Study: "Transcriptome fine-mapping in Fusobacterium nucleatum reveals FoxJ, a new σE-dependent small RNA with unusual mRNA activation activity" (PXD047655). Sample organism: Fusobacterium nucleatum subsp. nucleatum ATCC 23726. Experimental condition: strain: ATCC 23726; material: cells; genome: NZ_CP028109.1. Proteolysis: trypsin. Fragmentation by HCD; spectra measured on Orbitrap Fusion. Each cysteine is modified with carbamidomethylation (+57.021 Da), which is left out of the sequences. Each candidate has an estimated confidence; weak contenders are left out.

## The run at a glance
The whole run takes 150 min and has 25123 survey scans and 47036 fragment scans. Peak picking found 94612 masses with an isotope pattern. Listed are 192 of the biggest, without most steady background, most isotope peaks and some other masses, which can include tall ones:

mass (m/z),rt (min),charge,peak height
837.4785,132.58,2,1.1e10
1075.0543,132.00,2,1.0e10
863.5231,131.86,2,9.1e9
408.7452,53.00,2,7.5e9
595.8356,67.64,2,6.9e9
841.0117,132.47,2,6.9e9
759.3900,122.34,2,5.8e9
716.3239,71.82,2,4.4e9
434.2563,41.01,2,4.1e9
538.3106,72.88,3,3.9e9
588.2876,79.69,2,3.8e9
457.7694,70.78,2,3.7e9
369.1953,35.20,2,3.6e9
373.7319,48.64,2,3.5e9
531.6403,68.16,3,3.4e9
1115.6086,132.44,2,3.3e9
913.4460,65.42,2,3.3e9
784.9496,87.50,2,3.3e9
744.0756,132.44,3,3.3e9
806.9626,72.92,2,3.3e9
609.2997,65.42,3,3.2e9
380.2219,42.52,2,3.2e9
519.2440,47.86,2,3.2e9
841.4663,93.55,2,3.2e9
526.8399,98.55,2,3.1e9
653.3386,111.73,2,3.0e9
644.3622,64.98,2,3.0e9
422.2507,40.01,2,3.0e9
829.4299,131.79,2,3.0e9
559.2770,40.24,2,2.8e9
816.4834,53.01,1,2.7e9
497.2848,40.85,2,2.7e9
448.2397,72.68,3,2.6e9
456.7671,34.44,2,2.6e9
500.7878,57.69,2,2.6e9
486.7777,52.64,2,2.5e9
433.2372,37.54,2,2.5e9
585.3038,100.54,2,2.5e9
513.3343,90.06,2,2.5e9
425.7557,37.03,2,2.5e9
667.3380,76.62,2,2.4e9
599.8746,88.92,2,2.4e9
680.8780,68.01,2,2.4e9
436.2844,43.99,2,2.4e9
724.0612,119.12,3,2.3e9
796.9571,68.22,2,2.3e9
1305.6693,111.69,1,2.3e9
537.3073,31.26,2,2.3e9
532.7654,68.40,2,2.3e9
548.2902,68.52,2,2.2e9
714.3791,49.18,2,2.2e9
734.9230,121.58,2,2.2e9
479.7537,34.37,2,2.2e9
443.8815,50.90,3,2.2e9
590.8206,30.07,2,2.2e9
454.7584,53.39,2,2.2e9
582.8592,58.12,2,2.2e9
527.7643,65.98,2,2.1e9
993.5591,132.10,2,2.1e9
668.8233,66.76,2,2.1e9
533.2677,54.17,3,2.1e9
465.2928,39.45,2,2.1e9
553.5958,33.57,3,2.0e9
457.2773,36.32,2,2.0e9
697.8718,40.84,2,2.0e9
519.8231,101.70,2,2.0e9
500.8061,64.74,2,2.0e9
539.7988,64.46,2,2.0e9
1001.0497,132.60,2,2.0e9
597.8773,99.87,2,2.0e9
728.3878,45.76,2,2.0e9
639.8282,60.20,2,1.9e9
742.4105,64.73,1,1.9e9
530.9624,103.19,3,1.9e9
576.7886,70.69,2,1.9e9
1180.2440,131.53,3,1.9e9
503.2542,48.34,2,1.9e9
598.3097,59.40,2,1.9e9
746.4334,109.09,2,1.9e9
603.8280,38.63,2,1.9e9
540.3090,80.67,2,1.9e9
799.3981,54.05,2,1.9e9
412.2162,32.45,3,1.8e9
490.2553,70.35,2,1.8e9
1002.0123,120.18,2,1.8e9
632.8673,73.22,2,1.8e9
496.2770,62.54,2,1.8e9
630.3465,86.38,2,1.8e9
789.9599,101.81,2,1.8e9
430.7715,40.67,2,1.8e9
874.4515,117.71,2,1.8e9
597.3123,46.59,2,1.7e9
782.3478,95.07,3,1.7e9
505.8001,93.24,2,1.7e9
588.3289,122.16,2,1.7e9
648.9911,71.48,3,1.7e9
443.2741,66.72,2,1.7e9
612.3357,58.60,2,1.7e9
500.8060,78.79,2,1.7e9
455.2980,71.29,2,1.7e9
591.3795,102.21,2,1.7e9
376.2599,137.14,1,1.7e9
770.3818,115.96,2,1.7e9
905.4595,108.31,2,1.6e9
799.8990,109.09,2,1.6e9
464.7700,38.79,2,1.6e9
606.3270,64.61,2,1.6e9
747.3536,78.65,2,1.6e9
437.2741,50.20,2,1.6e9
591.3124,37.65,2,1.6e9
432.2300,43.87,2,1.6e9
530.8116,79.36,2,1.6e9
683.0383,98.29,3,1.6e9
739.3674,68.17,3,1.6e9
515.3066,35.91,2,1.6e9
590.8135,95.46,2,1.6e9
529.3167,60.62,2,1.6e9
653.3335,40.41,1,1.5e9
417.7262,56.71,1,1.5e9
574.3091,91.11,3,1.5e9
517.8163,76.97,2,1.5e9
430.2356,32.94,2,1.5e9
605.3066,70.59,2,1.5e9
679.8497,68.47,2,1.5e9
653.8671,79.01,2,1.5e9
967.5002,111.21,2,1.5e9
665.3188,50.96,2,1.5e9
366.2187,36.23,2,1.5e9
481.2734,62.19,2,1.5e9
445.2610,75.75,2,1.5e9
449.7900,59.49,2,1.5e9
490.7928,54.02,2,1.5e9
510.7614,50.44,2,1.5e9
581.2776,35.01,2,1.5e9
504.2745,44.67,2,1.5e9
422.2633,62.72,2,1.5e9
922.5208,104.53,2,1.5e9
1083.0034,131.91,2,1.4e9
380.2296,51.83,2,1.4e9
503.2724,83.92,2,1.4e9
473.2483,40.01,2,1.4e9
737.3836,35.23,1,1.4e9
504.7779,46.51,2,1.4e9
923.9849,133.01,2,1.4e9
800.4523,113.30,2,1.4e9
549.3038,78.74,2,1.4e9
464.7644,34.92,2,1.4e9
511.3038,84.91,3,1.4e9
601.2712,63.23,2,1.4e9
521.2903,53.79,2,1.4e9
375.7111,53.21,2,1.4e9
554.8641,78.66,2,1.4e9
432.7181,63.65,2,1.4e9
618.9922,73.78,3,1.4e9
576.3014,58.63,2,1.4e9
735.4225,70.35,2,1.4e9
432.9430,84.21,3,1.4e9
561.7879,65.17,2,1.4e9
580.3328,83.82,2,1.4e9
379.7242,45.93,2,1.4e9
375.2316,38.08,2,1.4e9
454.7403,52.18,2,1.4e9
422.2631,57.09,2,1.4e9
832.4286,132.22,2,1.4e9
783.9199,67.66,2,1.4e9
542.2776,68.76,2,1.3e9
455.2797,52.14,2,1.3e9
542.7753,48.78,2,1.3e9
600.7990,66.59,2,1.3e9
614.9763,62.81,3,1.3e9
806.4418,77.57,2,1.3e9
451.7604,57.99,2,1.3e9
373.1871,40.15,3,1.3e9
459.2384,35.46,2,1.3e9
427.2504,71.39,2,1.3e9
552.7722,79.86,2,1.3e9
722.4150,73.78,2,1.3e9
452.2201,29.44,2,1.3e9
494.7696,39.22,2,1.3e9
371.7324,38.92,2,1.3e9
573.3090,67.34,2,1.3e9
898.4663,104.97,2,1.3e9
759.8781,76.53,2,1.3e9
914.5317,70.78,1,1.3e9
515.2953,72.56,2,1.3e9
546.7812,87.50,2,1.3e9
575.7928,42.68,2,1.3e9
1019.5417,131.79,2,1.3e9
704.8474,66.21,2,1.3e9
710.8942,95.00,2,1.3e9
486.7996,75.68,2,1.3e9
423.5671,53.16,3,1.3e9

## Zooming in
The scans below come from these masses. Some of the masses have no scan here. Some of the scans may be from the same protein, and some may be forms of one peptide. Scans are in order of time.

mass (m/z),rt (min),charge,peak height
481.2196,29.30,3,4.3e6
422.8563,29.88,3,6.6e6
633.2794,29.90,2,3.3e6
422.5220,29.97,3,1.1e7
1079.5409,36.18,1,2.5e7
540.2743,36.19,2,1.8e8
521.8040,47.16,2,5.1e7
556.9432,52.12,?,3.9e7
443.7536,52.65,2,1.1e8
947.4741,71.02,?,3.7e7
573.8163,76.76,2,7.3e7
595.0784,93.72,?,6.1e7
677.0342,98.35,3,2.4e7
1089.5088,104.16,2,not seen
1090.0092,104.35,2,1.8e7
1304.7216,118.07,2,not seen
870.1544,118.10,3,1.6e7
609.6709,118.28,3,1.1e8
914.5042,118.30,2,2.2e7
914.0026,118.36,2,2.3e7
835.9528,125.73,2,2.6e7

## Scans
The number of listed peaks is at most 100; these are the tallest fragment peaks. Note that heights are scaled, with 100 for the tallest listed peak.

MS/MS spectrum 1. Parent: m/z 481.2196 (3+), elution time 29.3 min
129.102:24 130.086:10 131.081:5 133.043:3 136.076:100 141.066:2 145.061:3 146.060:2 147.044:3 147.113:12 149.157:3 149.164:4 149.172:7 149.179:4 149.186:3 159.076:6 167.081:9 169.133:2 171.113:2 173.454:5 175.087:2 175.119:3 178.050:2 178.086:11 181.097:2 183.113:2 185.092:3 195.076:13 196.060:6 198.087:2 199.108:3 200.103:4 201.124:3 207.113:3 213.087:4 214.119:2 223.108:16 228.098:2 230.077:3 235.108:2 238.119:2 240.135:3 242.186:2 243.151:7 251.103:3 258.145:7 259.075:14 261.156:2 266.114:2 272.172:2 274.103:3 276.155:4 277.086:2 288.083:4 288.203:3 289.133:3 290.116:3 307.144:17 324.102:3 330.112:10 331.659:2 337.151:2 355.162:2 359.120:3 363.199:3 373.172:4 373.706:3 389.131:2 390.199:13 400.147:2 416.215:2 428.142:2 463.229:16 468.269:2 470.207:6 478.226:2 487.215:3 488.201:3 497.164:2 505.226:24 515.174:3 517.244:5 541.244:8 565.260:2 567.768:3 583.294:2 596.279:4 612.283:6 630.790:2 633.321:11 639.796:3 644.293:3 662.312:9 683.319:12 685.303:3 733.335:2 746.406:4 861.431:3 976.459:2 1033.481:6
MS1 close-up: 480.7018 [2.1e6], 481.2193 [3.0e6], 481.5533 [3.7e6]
Matches:
1) YSGTGDDLKN(deam)NEK: 0.95
Peak annotations:
136.08  Imm-Y
505.23  y4
129.10  y1-18
223.11  a2
390.20  y3
147.11  y1
633.32  y5
130.09  y1-17
258.15  y2-18
1033.48  y9
159.08  internal-GT
517.24  y9(2+)
131.08  internal-GT-28
746.41  y6
373.17  y3-17
288.08  internal-GDD
596.28  y11(2+)
276.16  y2
487.22  y4-18
488.20  y4-17
567.77  y10(2+)
290.12  b3-18
359.12  internal-N(deam)NE
145.06  internal-SG
251.10  b2
230.08  internal-N(deam)N
861.43  y7
274.10  internal-TGD
639.80  y12(2+)
373.71  y6(2+)
141.07  internal-GT-18
242.19  internal-LK
389.13  internal-TGDD
630.79  y12-18(2+)
976.46  y8

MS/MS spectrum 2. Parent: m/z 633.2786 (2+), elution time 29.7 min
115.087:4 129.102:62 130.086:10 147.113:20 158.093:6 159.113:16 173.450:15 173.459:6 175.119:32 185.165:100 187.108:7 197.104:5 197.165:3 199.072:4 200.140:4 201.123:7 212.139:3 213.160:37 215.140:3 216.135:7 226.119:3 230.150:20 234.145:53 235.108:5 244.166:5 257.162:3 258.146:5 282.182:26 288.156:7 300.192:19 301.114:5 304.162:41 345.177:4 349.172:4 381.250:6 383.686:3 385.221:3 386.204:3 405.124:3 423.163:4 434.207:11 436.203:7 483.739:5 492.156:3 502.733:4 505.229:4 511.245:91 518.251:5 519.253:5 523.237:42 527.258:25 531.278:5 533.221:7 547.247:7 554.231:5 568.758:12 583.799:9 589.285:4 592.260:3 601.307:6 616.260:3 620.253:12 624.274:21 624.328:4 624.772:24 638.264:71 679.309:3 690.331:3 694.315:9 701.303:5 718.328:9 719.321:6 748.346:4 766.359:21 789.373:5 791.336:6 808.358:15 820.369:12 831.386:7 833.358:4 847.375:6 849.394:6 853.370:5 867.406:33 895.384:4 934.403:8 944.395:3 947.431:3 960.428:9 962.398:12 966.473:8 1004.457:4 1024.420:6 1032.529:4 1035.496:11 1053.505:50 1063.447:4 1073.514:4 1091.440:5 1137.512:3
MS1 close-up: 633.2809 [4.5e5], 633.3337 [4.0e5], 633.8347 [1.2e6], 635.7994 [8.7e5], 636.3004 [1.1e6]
Matches:
1) EDGRNFNEER: 0.99
Peak annotations:
511.25  y8(2+)
304.16  y2
175.12  y1
624.77  parent-17(2+)
624.27  parent-18(2+)
808.36  y6
962.40  b8
568.76  y9(2+)
694.32  y5
934.40  a8
547.25  y4
791.34  y6-17
158.09  y1-17
1091.44  b9
554.23  b5-18
701.30  b6-18
1063.45  a9
833.36  b7
502.73  y8-17(2+)
1004.46  y8-17
944.40  b8-18
947.43  y7-17
Another precursor seems to contribute: KLESEM(ox)EQQK, 2+, precursor 633.31. Ions: y1 147.11, y5 679.31, y7 895.38, y8 1024.42, y9 1137.51

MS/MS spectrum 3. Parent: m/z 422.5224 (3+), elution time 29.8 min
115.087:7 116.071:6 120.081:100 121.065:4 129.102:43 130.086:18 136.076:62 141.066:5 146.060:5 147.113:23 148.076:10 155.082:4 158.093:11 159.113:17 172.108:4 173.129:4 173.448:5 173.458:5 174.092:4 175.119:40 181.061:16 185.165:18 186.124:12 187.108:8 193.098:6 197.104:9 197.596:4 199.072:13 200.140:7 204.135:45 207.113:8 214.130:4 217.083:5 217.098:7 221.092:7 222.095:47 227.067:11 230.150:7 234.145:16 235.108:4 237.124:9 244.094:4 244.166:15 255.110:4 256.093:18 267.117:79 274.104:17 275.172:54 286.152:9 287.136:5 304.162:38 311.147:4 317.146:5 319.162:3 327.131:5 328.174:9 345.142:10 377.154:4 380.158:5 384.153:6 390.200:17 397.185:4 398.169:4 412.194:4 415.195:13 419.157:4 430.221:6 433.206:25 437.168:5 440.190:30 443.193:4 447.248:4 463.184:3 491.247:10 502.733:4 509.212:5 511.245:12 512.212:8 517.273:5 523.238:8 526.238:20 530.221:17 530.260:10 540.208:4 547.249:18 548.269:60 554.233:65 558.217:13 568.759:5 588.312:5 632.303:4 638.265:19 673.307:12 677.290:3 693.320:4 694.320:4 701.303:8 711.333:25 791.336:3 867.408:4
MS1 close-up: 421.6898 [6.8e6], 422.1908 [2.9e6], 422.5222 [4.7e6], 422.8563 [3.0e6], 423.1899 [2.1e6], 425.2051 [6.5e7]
Same neutral mass as scan 2, in a different charge state and at about the same time. The peaks in common include that scan's y1, y2, y4, y5, y8(2+) and y9(2+).
Matches:
1) EDGRNFNEER: 0.99
Peak annotations:
120.08  Imm-F
554.23  b5-18
175.12  y1
304.16  y2
440.19  b4-18
433.21  y3
547.25  y4
530.22  y4-17
274.10  a3
415.20  y3-18
511.25  y8(2+)
158.09  y1-17
227.07  b2-18
286.15  y2-18
328.17  internal-GRN
701.30  b6-18
221.09  b4-17(2+)
217.08  a2
568.76  y9(2+)
287.14  y2-17
502.73  y8-17(2+)
694.32  y5
677.29  y5-17
791.34  y6-17

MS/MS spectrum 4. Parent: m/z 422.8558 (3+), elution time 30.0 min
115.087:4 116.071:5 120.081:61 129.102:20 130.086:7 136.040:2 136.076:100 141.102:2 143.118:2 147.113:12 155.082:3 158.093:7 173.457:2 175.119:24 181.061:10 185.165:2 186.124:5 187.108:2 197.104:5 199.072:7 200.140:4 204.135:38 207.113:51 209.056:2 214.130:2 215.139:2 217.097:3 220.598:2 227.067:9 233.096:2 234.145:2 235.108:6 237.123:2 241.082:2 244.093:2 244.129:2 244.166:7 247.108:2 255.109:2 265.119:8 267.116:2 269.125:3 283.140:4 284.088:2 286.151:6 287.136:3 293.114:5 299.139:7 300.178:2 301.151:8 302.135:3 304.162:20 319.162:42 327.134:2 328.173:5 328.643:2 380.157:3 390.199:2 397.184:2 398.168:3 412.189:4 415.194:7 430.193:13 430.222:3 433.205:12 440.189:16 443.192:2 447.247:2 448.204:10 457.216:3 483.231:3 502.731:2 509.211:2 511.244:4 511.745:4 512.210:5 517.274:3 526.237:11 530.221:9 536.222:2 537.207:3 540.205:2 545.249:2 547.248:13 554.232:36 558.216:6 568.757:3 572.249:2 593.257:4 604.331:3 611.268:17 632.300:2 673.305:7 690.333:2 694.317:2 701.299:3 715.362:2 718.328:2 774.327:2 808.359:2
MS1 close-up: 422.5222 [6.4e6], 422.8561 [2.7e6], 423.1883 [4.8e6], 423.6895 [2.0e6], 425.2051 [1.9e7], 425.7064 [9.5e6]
Matches:
1) EDGRNFNEER selected as M+1: 0.99
Peak annotations:
120.08  Imm-F
554.23  b5-18
175.12  y1
304.16  y2
440.19  b4-18
547.25  y4
433.21  y3
530.22  y4-17
227.07  b2-18
265.12  y4-18(2+)
415.19  y3-18
158.09  y1-17
286.15  y2-18
328.17  internal-GRN
511.75  y8(2+)+i
511.24  y8(2+)
701.30  b6-18
287.14  y2-17
568.76  y9(2+)
694.32  y5
808.36  y6
502.73  y8-17(2+)
220.60  b4-18(2+)
284.09  b3-18
572.25  b5

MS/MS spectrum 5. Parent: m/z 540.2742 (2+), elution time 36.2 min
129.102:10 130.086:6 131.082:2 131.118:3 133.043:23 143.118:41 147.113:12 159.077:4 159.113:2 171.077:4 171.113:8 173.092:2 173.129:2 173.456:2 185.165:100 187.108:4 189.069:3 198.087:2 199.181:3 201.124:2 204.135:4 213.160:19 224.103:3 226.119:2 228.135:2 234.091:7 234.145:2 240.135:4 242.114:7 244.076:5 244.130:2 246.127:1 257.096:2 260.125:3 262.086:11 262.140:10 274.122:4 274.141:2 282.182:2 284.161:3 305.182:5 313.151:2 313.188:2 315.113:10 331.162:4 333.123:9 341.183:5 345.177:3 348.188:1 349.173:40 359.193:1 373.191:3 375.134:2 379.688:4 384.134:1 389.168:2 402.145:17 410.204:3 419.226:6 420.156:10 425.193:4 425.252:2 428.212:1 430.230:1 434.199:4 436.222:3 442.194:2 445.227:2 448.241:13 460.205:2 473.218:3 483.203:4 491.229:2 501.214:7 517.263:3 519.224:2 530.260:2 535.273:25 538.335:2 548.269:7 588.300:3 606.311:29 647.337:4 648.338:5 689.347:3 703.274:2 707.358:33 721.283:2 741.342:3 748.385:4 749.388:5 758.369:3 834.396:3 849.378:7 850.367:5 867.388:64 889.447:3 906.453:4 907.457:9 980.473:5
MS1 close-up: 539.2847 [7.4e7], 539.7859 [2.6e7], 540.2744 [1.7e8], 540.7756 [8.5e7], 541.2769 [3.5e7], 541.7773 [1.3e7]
Matches:
1) VICTASVSDK: 0.99
Peak annotations:
185.17  a2
867.39  y8
349.17  y3
707.36  y7
606.31  y6
535.27  y5
133.04  Imm-C(cam)
213.16  b2
448.24  y4
147.11  y1
262.09  internal-CT
129.10  y1-18
262.14  y2
420.16  internal-CTAS
315.11  internal-CTA-18
333.12  internal-CTA
234.09  internal-CT-28
242.11  internal-TAS-18
849.38  y8-18
130.09  y1-17
980.47  y9
244.08  internal-CT-18
850.37  y8-17
274.12  internal-IC
331.16  y3-18
187.11  internal-SV
434.20  y8(2+)
425.19  y8-18(2+)
159.08  internal-AS
689.35  y7-18
345.18  y7-18(2+)
517.26  y5-18
373.19  b3
260.13  internal-TAS
588.30  y6-18
173.09  internal-TA
131.08  internal-AS-28
159.11  internal-SV-28
274.14  internal-SVS
389.17  internal-SVSD
244.13  y2-18
246.13  internal-IC-28
359.19  internal-TASV
430.23  y4-18
Another precursor seems to contribute: GIGTTVENTGK, 2+, precursor 538.78. Ions: b2 171.11, y2 204.14, b3 228.14, y3 305.18, y4 419.23, y5 548.27, y6 647.34, y7 748.39, y9 906.45

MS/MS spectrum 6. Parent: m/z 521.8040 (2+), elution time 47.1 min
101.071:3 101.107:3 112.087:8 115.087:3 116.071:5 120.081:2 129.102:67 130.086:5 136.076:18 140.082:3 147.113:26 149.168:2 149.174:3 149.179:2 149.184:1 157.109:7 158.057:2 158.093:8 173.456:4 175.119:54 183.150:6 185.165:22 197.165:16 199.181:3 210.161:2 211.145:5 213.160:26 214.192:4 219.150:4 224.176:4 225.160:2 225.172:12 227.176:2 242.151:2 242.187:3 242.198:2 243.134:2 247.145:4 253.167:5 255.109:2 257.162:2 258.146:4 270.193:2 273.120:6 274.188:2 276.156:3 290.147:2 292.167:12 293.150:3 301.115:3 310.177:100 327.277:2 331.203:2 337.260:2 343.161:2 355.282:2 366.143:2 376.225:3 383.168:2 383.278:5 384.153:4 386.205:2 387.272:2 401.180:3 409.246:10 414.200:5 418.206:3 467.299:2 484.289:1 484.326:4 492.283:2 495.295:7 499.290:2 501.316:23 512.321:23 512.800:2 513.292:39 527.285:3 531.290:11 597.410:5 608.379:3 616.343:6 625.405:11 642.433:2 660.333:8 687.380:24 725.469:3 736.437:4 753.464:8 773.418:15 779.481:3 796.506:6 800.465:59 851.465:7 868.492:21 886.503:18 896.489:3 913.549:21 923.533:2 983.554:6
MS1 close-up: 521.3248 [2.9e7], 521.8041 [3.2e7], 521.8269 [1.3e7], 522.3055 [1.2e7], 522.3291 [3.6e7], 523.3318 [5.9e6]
Matches:
1) RLIELQDR: 0.99
Peak annotations:
175.12  y1
513.29  parent-17(2+)
512.32  b4
868.49  b7
886.50  y7
773.42  y6
531.29  y4
625.41  b5
660.33  y5
753.46  b6
112.09  Imm-R-17
158.09  y1-17
851.47  b7-17
157.11  y1-18
495.30  b4-17
273.12  y2-17
383.28  b3
253.17  b2-17
597.41  a5
484.33  a4
736.44  b6-17
725.47  a6
101.07  Imm-Q
608.38  b5-17
418.21  y3
401.18  y3-17
512.80  parent-18(2+)
270.19  b2
290.15  y2
355.28  a3
242.20  a2
Another precursor seems to contribute: KIIADNIVR, 2+, precursor 521.32. Ions: b2 242.19, y2 274.19, y3 387.27, y4 501.32, y5 616.34, y6 687.38, y7 800.47, y8 913.55

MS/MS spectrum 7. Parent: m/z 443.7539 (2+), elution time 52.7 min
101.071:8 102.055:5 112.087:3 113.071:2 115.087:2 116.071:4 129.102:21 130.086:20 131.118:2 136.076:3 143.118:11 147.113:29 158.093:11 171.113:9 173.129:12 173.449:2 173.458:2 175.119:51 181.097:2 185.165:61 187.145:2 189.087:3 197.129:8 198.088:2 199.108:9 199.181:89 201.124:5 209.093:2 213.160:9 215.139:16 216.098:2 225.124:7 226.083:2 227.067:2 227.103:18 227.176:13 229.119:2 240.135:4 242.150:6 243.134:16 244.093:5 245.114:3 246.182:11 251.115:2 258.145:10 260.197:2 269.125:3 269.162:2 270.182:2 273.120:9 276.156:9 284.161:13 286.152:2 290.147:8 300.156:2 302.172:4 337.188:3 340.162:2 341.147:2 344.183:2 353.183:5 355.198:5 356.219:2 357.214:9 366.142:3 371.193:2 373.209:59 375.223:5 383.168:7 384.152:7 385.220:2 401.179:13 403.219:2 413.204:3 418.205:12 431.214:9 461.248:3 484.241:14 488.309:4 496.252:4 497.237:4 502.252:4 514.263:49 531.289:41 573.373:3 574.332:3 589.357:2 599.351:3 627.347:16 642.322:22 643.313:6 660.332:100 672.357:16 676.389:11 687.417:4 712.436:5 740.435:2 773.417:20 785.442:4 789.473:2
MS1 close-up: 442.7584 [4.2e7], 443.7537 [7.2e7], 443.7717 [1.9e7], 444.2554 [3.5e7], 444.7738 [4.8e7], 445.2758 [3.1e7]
Against scan 6, the neutral mass is about 156.10 Da lighter. The peaks in common include scan 6's y1, y2, y3, y4, y5 and y6. Moved by the same mass: scan 6's b3 to 227.18 (b2 here), b4 to 356.22 (b3 here).
Matches:
1) LIELQDR: 0.99
Peak annotations:
660.33  y5
199.18  a2
175.12  y1
514.26  y4-17
531.29  y4
642.32  y5-18
773.42  y6
243.13  internal-IE
215.14  internal-IE-28
401.18  y3-17
227.18  b2
418.21  y3
158.09  y1-17
273.12  y2-17
290.15  y2
101.07  Imm-Q
225.12  internal-IE-18
242.15  internal-LQ
102.06  Imm-E
353.18  internal-ELQ-18
244.09  internal-QD
112.09  Imm-R-17
356.22  b3
216.10  internal-QD-28
371.19  internal-ELQ
Another precursor seems to contribute: VLGIEPEK, 2+, precursor 442.76. Ions: y1 147.11, b2 213.16, b3 270.18, y2 276.16, y3 373.21, y4 502.25, y6 672.36, y7 785.44

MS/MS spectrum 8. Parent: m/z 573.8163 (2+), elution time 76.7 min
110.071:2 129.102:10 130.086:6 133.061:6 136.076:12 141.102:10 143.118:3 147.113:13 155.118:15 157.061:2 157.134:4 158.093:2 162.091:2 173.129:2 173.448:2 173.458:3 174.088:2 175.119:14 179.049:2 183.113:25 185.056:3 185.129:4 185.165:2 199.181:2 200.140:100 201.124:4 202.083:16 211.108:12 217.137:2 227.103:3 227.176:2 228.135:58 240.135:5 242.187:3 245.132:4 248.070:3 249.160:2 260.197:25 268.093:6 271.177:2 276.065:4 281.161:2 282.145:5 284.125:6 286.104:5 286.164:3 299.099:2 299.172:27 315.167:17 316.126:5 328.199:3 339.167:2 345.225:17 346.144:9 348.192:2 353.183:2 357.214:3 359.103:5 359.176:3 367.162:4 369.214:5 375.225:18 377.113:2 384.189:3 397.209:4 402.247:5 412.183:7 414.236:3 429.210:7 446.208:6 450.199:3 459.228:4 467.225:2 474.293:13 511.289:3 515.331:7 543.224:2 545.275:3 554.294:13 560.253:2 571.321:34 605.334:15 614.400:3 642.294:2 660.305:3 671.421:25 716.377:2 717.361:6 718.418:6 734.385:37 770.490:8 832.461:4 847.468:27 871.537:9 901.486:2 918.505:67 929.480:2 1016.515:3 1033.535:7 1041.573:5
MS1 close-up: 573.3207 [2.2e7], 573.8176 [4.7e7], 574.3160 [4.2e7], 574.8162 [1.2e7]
Matches:
1) INSNLMVDLK: 0.99
Peak annotations:
200.14  a2
228.14  b2
260.20  y2
375.23  y3
315.17  b3
605.33  y5
474.29  y4
147.11  y1
211.11  b2-17
129.10  y1-18
346.14  internal-MVD
429.21  b4
412.18  b4-17
1033.54  y9
718.42  y6
130.09  y1-17
446.21  internal-SNLM
316.13  internal-NSN
832.46  y7
459.23  internal-LMVD
1016.52  y9-17
359.18  internal-NLM
357.21  y3-18
242.19  y2-18
901.49  y8-18
Another precursor seems to contribute: NIAIYPEGLR, 2+, precursor 573.32. Ions: y1 175.12, b3 299.17, y3 345.23, y5 571.32, y6 734.39, y7 847.47, y8 918.51

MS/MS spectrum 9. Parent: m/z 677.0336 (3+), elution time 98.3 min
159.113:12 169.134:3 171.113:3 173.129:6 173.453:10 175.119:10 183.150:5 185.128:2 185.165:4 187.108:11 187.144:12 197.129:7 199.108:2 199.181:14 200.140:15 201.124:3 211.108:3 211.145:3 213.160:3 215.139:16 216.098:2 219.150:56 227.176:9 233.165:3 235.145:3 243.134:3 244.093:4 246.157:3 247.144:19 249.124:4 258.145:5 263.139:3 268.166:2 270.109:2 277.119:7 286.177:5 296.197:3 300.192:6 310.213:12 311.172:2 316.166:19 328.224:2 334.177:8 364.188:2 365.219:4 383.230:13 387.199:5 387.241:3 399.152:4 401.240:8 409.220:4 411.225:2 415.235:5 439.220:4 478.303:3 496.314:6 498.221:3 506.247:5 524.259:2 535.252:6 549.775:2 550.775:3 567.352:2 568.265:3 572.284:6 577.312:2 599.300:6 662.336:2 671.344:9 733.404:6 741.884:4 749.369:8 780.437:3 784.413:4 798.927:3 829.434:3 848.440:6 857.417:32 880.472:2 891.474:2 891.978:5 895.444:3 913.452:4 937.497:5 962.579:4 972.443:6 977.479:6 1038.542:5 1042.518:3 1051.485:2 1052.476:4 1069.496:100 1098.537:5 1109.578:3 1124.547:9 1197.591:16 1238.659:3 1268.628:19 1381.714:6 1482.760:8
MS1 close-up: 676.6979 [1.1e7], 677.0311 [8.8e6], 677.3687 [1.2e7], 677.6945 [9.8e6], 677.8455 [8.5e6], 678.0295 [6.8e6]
Matches:
1) FVSVITLAKPN(deam)GEVYSFR selected as M+1: 0.85
Peak annotations:
1069.50  y9
219.15  a2
857.42  y7
247.14  b2
316.17  b3-18
1268.63  y11
1197.59  y10
215.14  internal-IT
200.14  internal-AK
310.21  internal-ITL-18
159.11  internal-VS-28
187.14  internal-IT-28
187.11  internal-VS
175.12  y1
334.18  b3
401.24  internal-SVIT
1482.76  y13
197.13  internal-IT-18
300.19  internal-SVI
972.44  y8
535.25  y9(2+)
599.30  y10(2+)
572.28  y4
1381.71  y12
286.18  internal-VSV
891.98  y16(2+)+i
415.24  b4-18
741.88  y13(2+)
1052.48  y9-17
185.17  internal-VI-28
409.22  y3
399.15  internal-PN(deam)GE
263.14  internal-VY
498.22  internal-PN(deam)GEV
235.15  internal-VY-28
213.16  internal-VI
1051.49  y9-18
268.17  internal-VSV-18
185.13  internal-LA
328.22  internal-ITL
270.11  internal-PN(deam)G
891.47  y16(2+)

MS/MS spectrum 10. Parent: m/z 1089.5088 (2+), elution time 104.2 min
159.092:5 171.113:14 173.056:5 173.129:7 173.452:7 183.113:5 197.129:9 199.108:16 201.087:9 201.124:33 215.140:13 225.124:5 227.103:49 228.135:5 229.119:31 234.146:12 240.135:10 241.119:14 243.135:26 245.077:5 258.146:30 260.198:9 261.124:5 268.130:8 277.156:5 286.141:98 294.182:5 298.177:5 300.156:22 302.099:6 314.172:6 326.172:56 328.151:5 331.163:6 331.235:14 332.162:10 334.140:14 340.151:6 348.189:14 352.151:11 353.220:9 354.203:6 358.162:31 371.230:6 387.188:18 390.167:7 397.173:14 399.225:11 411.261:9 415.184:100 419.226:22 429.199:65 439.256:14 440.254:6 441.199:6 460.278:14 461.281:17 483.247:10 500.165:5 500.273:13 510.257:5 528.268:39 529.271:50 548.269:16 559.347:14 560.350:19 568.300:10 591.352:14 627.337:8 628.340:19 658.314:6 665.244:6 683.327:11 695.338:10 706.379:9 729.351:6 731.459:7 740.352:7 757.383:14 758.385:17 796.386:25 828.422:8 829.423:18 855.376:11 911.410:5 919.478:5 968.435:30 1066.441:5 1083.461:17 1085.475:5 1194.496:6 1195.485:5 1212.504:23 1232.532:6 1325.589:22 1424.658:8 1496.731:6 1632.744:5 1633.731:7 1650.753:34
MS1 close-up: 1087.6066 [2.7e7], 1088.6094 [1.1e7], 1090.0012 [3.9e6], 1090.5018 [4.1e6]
Matches:
1) DGIEIPEVIEDGDTFEANSK: 0.99
Peak annotations:
415.18  b4
286.14  b3
326.17  internal-PEV
528.27  b5
1650.75  y15
358.16  internal-IED
968.44  y9
258.15  a3
796.39  y7
1212.50  y11
419.23  y4
1325.59  y12
300.16  internal-GIE
387.19  a4
1083.46  y10
548.27  y5
348.19  y3
439.26  internal-IPEV
397.17  b4-18
500.27  a5
234.15  y2
683.33  internal-PEVIED
568.30  internal-PEVIE
695.34  y6
1424.66  y13
268.13  b3-18
1633.73  y15-17
1194.50  y11-18
302.10  internal-EDG
331.16  y3-17
340.15  internal-IED-18
173.06  b2
1066.44  y10-17
911.41  y8
1632.74  y15-18
1195.49  y11-17
510.26  b5-18

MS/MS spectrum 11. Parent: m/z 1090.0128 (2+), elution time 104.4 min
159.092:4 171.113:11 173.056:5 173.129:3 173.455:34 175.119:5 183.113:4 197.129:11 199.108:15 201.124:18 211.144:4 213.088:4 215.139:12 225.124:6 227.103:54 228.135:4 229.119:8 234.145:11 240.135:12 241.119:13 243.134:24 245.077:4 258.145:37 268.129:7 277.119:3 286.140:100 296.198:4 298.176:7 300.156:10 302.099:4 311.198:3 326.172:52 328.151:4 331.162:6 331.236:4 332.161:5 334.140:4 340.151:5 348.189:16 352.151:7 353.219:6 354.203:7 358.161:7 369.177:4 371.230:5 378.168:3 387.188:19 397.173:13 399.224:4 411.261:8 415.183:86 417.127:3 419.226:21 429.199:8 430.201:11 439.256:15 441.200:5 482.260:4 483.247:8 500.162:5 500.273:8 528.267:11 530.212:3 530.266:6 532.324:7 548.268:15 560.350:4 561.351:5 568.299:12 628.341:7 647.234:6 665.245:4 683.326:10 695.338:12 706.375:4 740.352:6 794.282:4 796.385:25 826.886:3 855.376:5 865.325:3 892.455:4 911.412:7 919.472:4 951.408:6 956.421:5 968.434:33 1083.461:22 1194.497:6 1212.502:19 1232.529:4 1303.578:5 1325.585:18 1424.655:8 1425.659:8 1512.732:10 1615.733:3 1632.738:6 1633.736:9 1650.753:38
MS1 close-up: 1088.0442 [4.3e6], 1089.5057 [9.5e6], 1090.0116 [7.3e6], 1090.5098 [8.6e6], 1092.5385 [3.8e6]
Matches:
1) DGIEIPEVIEDGDTFEANSK selected as M+1: 0.99
Peak annotations:
286.14  b3
415.18  b4
227.10  internal-PE
326.17  internal-PEV
1650.75  y15
258.15  a3
968.43  y9
796.39  y7
243.13  internal-IE
1083.46  y10
419.23  y4
387.19  a4
1212.50  y11
201.12  internal-EV-28
1325.59  y12
348.19  y3
548.27  y5
439.26  internal-IPEV
199.11  internal-PE-28
397.17  b4-18
695.34  y6
215.14  internal-IE-28
568.30  internal-PEVIE
171.11  internal-GI
234.15  y2
528.27  b5
683.33  internal-PEVIED
300.16  internal-GIE
1633.74  y15-17
229.12  internal-EV
1425.66  y13+i
500.27  a5
1424.66  y13
358.16  internal-IED
911.41  y8
268.13  b3-18
225.12  internal-IE-18
1194.50  y11-18
951.41  y9-17
331.16  y3-17
1632.74  y15-18
173.06  b2
340.15  internal-IED-18
302.10  internal-EDG
211.14  internal-IP
245.08  internal-ED
277.12  internal-FE
417.13  internal-EDGD
378.17  internal-TFE

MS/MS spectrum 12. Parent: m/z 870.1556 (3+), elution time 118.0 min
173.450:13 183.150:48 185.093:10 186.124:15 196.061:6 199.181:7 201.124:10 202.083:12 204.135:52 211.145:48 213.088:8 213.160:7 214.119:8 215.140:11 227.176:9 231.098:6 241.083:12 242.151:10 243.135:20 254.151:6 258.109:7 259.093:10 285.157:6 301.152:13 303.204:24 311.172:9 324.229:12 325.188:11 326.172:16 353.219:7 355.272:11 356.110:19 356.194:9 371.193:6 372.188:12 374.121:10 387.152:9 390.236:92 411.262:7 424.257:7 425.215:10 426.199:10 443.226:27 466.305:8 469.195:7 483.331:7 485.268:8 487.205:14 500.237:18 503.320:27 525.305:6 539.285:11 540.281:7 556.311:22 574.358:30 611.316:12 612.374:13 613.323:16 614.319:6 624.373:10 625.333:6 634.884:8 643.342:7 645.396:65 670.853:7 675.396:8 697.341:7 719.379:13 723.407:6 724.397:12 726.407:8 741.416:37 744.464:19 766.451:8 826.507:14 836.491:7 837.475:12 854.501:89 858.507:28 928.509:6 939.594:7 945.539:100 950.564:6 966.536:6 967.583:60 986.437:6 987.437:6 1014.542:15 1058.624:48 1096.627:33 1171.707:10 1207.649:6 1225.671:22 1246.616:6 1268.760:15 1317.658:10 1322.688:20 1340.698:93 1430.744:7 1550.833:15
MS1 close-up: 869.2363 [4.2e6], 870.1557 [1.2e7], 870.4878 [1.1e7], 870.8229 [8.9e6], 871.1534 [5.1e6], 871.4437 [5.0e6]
Matches:
1) KLLQEEILEEDPLISNVAAISVGK: 0.99
Peak annotations:
945.54  y10
1340.70  b11
390.24  y4
854.50  b7
645.40  y7
967.58  b8
204.14  y2
183.15  internal-PL-28
1058.62  y11
211.15  internal-PL
741.42  b6
1096.63  b9
574.36  y6
858.51  y9
503.32  y5
303.20  y3
1225.67  b10
1322.69  b11-18
243.14  internal-EI
356.11  internal-EED-18
744.46  y8
500.24  internal-LQEE
326.17  internal-DPL
1268.76  y13
186.12  y2-18
1550.83  b13
487.21  internal-LEED
826.51  a7
612.37  b5
719.38  b12(2+)
301.15  internal-SNV
241.08  internal-EE-18
724.40  b6-17
837.48  b7-17
372.19  internal-SNVA
202.08  internal-SN
324.23  internal-PLI
215.14  internal-EI-28
355.27  b3
374.12  internal-EED
201.12  internal-IS
624.37  internal-PLISNV
242.15  internal-LQ
185.09  internal-DP-28
259.09  internal-EE
1171.71  y12
356.19  internal-NVAA
227.18  internal-LL
387.15  internal-QEE
634.88  y13(2+)
214.12  internal-NV
213.09  internal-DP
466.31  b4-17
939.59  a8
483.33  b4
411.26  internal-PLIS
670.85  b11(2+)
258.11  internal-QE
836.49  b7-18
199.18  internal-LL-28
928.51  y10-17
285.16  internal-NVA
723.41  b6-18
231.10  internal-EE-28
525.31  internal-PLISN
950.56  b8-17
371.19  internal-LQE

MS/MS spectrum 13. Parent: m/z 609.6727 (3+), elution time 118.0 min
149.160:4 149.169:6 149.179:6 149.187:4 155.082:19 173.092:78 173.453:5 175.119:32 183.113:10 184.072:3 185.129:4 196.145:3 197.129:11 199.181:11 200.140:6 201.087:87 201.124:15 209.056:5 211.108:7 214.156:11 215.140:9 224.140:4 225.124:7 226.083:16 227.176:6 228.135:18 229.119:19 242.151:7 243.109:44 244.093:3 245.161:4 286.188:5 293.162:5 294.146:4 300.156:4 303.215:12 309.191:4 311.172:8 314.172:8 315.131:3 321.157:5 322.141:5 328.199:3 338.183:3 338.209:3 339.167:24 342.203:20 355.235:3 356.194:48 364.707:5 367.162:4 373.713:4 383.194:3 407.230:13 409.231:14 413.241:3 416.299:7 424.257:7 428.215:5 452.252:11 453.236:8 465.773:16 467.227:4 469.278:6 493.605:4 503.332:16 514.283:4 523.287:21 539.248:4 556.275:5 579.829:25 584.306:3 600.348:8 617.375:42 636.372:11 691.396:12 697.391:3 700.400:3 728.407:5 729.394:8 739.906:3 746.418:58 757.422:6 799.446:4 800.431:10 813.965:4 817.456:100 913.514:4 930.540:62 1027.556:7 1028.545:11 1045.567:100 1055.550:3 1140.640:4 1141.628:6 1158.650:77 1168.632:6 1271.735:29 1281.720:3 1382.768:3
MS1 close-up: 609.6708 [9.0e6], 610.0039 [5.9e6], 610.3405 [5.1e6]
Matches:
1) AELNQLLDLAENSIKR: 0.95
Peak annotations:
817.46  y7
1045.57  y9
201.09  b2
173.09  a2
1158.65  y10
930.54  y8
746.42  y6
356.19  internal-LNQ
243.11  internal-NQ
617.38  y5
175.12  y1
1271.74  y11
579.83  y10(2+)
523.29  y9(2+)
342.20  internal-LLD
229.12  internal-LD
228.14  internal-LN
226.08  internal-EN-18
465.77  y8(2+)
503.33  y4
201.12  internal-SI
409.23  y7(2+)
303.22  y2
691.40  y12-18(2+)
636.37  y11(2+)
1028.55  y9-17
199.18  internal-LL-28
214.16  internal-QL-28
800.43  y7-17
183.11  internal-SI-18
314.17  b3
729.39  y6-17
600.35  y5-17
416.30  y3
1027.56  y9-18
242.15  internal-QL
227.18  internal-LL
200.14  y3-17(2+)
1141.63  y10-17
469.28  internal-LNQL
757.42  y13(2+)
728.41  y6-18
364.71  y6-18(2+)
428.22  b4
556.28  b5
286.19  y2-17
913.51  y8-17
300.16  internal-DLA
539.25  b5-17
1140.64  y10-18
514.28  y9-18(2+)
373.71  y6(2+)
813.97  y14(2+)
799.45  y7-18
309.19  y5(2+)
185.13  internal-LA
315.13  internal-AEN
413.24  internal-LDLA
355.24  internal-QLL
1382.77  y12-17
700.40  y12(2+)
244.09  internal-EN

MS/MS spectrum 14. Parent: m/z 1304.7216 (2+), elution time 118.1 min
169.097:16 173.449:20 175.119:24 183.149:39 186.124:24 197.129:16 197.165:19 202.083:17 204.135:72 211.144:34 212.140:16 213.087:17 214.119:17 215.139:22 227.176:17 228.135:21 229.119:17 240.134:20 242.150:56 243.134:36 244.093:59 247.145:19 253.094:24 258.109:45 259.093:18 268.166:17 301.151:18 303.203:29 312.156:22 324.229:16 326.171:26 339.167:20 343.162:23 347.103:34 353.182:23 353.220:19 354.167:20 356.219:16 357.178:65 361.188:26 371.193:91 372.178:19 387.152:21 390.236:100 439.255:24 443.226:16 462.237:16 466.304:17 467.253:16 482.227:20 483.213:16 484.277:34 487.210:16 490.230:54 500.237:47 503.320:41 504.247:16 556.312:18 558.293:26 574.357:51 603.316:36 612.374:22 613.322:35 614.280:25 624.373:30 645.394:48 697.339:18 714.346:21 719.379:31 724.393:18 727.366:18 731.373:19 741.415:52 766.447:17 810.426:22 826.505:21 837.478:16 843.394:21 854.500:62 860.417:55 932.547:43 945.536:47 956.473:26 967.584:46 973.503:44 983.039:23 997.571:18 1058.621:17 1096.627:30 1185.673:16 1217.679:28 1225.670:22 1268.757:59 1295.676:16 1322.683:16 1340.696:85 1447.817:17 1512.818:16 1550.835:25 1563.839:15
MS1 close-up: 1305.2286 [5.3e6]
Same neutral mass as scan 12, in a different charge state and at about the same time. Shared peaks include scan 12's y3, y4, y5, y6, y7, y10, y11 and y13.
Matches:
1) KLLQEEILEEDPLISNVAAISVGK: 0.99
Peak annotations:
390.24  y4
371.19  internal-LQE
1340.70  b11
204.14  y2
854.50  b7
1268.76  y13
242.15  internal-VAA
741.42  b6
574.36  y6
645.39  y7
945.54  y10
500.24  internal-LQEE
967.58  b8
503.32  y5
484.28  internal-LLQE
719.38  b12(2+)
1096.63  b9
624.37  internal-PLISNV
303.20  y3
326.17  internal-DPL
1550.84  b13
186.12  y2-18
439.26  internal-DPLI
353.18  internal-LQE-18
612.37  b5
1225.67  b10
826.51  a7
387.15  internal-QEE
354.17  internal-EEI-18
372.18  internal-EEI
301.15  internal-SNV
724.39  b6-17
1058.62  y11
466.30  b4-17
1512.82  y15
324.23  internal-PLI
1322.68  b11-18
356.22  internal-EIL
837.48  b7-17

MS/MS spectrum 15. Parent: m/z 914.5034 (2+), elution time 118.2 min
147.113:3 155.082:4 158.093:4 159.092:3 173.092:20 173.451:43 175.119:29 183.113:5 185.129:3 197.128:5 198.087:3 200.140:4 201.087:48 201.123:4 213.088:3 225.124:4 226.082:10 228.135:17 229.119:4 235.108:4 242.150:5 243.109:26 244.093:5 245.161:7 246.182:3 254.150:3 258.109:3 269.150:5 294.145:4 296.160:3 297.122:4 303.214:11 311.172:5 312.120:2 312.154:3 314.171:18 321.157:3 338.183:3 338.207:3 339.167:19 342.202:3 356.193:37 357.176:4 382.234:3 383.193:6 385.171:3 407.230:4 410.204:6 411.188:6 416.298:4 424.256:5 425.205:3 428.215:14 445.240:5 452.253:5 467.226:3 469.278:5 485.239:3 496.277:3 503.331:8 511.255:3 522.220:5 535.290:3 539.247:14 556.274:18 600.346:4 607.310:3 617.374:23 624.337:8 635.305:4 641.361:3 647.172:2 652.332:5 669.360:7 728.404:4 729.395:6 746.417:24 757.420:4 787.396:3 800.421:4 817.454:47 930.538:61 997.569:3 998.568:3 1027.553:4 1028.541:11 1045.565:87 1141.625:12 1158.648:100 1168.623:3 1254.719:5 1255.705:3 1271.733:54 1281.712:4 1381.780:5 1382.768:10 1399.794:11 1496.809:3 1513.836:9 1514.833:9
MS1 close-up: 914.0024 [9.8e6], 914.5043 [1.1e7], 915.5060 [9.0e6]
Matches:
1) AELNQLLDLAENSIKR selected as M+1: 0.98
Peak annotations:
1158.65  y10
1045.57  y9
930.54  y8
1271.73  y11
201.09  b2
817.45  y7
356.19  internal-LNQ
175.12  y1
243.11  internal-NQ
746.42  y6
617.37  y5
173.09  a2
339.17  internal-ELN-18
314.17  b3
556.27  b5
228.14  internal-LN
428.22  b4
539.25  b5-17
1141.63  y10-17
1028.54  y9-17
303.21  y2
1399.79  y12
1382.77  y12-17
226.08  internal-EN-18
1514.83  y13+i
1513.84  y13
503.33  y4
669.36  b6
729.40  y6-17
411.19  b4-17
410.20  b4-18
244.09  internal-EN
469.28  internal-LNQL
652.33  b6-17
242.15  internal-QL
183.11  internal-SI-18
1381.78  y12-18
200.14  internal-LN-28
416.30  y3
201.12  internal-SI
1027.55  y9-18
600.35  y5-17
229.12  internal-LD
357.18  internal-ELN
800.42  y7-17
728.40  y6-18
158.09  y1-17
757.42  y13(2+)
296.16  b3-18
641.36  a6
342.20  internal-LLD
1496.81  y13-17
485.24  internal-ELNQ
185.13  internal-LA

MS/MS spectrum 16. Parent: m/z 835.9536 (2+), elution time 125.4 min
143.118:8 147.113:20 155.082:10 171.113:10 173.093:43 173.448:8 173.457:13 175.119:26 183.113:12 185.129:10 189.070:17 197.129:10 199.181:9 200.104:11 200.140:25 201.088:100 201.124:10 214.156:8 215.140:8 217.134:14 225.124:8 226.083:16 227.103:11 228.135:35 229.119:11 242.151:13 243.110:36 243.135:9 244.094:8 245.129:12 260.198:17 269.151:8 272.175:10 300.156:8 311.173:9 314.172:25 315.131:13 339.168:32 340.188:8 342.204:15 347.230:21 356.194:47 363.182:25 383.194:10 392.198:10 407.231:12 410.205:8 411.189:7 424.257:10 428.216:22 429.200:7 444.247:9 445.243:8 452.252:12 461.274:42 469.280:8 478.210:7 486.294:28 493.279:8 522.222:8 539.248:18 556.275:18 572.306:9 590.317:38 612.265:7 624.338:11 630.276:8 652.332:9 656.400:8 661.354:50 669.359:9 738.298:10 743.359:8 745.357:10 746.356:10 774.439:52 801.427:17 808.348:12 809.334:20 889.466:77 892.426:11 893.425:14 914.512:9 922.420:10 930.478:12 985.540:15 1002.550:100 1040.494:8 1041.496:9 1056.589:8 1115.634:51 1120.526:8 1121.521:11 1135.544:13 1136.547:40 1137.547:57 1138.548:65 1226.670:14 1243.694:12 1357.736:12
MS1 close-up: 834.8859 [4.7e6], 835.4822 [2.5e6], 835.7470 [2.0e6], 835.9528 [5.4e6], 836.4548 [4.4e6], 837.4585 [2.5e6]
Relative to scan 13, this peptide measures about 156.10 Da lighter. Recurring here: that scan's b2, b3, b4 and b5. Moved by the same mass: that scan's y2 to 147.11 (y1 here), y3 to 260.20 (y2 here), y4 to 347.23 (y3 here), y5 to 461.27 (y4 here), y6 to 590.32 (y5 here).
Matches:
1) AELNQLLDLAENSIK: 0.99
Peak annotations:
1002.55  y9
201.09  b2
889.47  y8
774.44  y7
1115.63  y10
661.35  y6
356.19  internal-LNQ
173.09  a2
461.27  y4
590.32  y5
243.11  internal-NQ
228.14  internal-LN
200.14  internal-LN-28
314.17  b3
428.22  b4
347.23  y3
147.11  y1
539.25  b5-17
556.28  b5
260.20  y2
226.08  internal-EN-18
342.20  internal-LLD
1226.67  y11-17
315.13  internal-AEN
242.15  internal-QL
183.11  internal-SI-18
1357.74  y12
1243.69  y11
229.12  internal-LD
201.12  internal-SI
185.13  internal-LA
669.36  b6
652.33  b6-17
444.25  y4-17
572.31  y5-18
243.14  internal-EL
469.28  internal-LNQL
225.12  internal-EL-18
410.21  b4-18
300.16  internal-DLA
244.09  internal-EN
214.16  internal-QL-28
215.14  internal-EL-28
429.20  internal-DLAE
411.19  b4-17

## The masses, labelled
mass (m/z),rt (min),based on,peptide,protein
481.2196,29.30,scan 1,YSGTGDDLKN(deam)NEK,rph
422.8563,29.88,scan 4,EDGRNFNEER selected as M+1,rph
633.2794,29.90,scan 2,EDGRNFNEER,rph
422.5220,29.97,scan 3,EDGRNFNEER,rph
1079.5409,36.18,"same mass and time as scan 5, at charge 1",VICTASVSDK,rph
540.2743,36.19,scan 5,VICTASVSDK,rph
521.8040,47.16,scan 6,RLIELQDR,rph
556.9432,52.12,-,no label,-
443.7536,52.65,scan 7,LIELQDR,rph
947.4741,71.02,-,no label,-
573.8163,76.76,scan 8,INSNLMVDLK,rph
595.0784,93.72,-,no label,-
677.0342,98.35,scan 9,FVSVITLAKPN(deam)GEVYSFR selected as M+1,rph
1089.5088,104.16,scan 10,DGIEIPEVIEDGDTFEANSK,rph
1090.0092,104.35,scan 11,DGIEIPEVIEDGDTFEANSK selected as M+1,rph
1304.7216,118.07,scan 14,KLLQEEILEEDPLISNVAAISVGK,rph
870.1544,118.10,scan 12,KLLQEEILEEDPLISNVAAISVGK,rph
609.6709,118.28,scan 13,AELNQLLDLAENSIKR,rph
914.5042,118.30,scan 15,AELNQLLDLAENSIKR selected as M+1,rph
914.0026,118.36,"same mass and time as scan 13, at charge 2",AELNQLLDLAENSIKR,rph
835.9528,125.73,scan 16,AELNQLLDLAENSIK,rph

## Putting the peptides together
- Scans 1, 2, 3, 4, 5, 6, 7, 8, 9, 10, 11, 12, 13, 14, 15 and 16: 11 peptides of Multifunctional fusion protein (rph, D5RCS6). These scans cover residues 4-13, 38-47, 144-177, 213-235, 274-293, 330-342 and 357-374 of its 434 residues.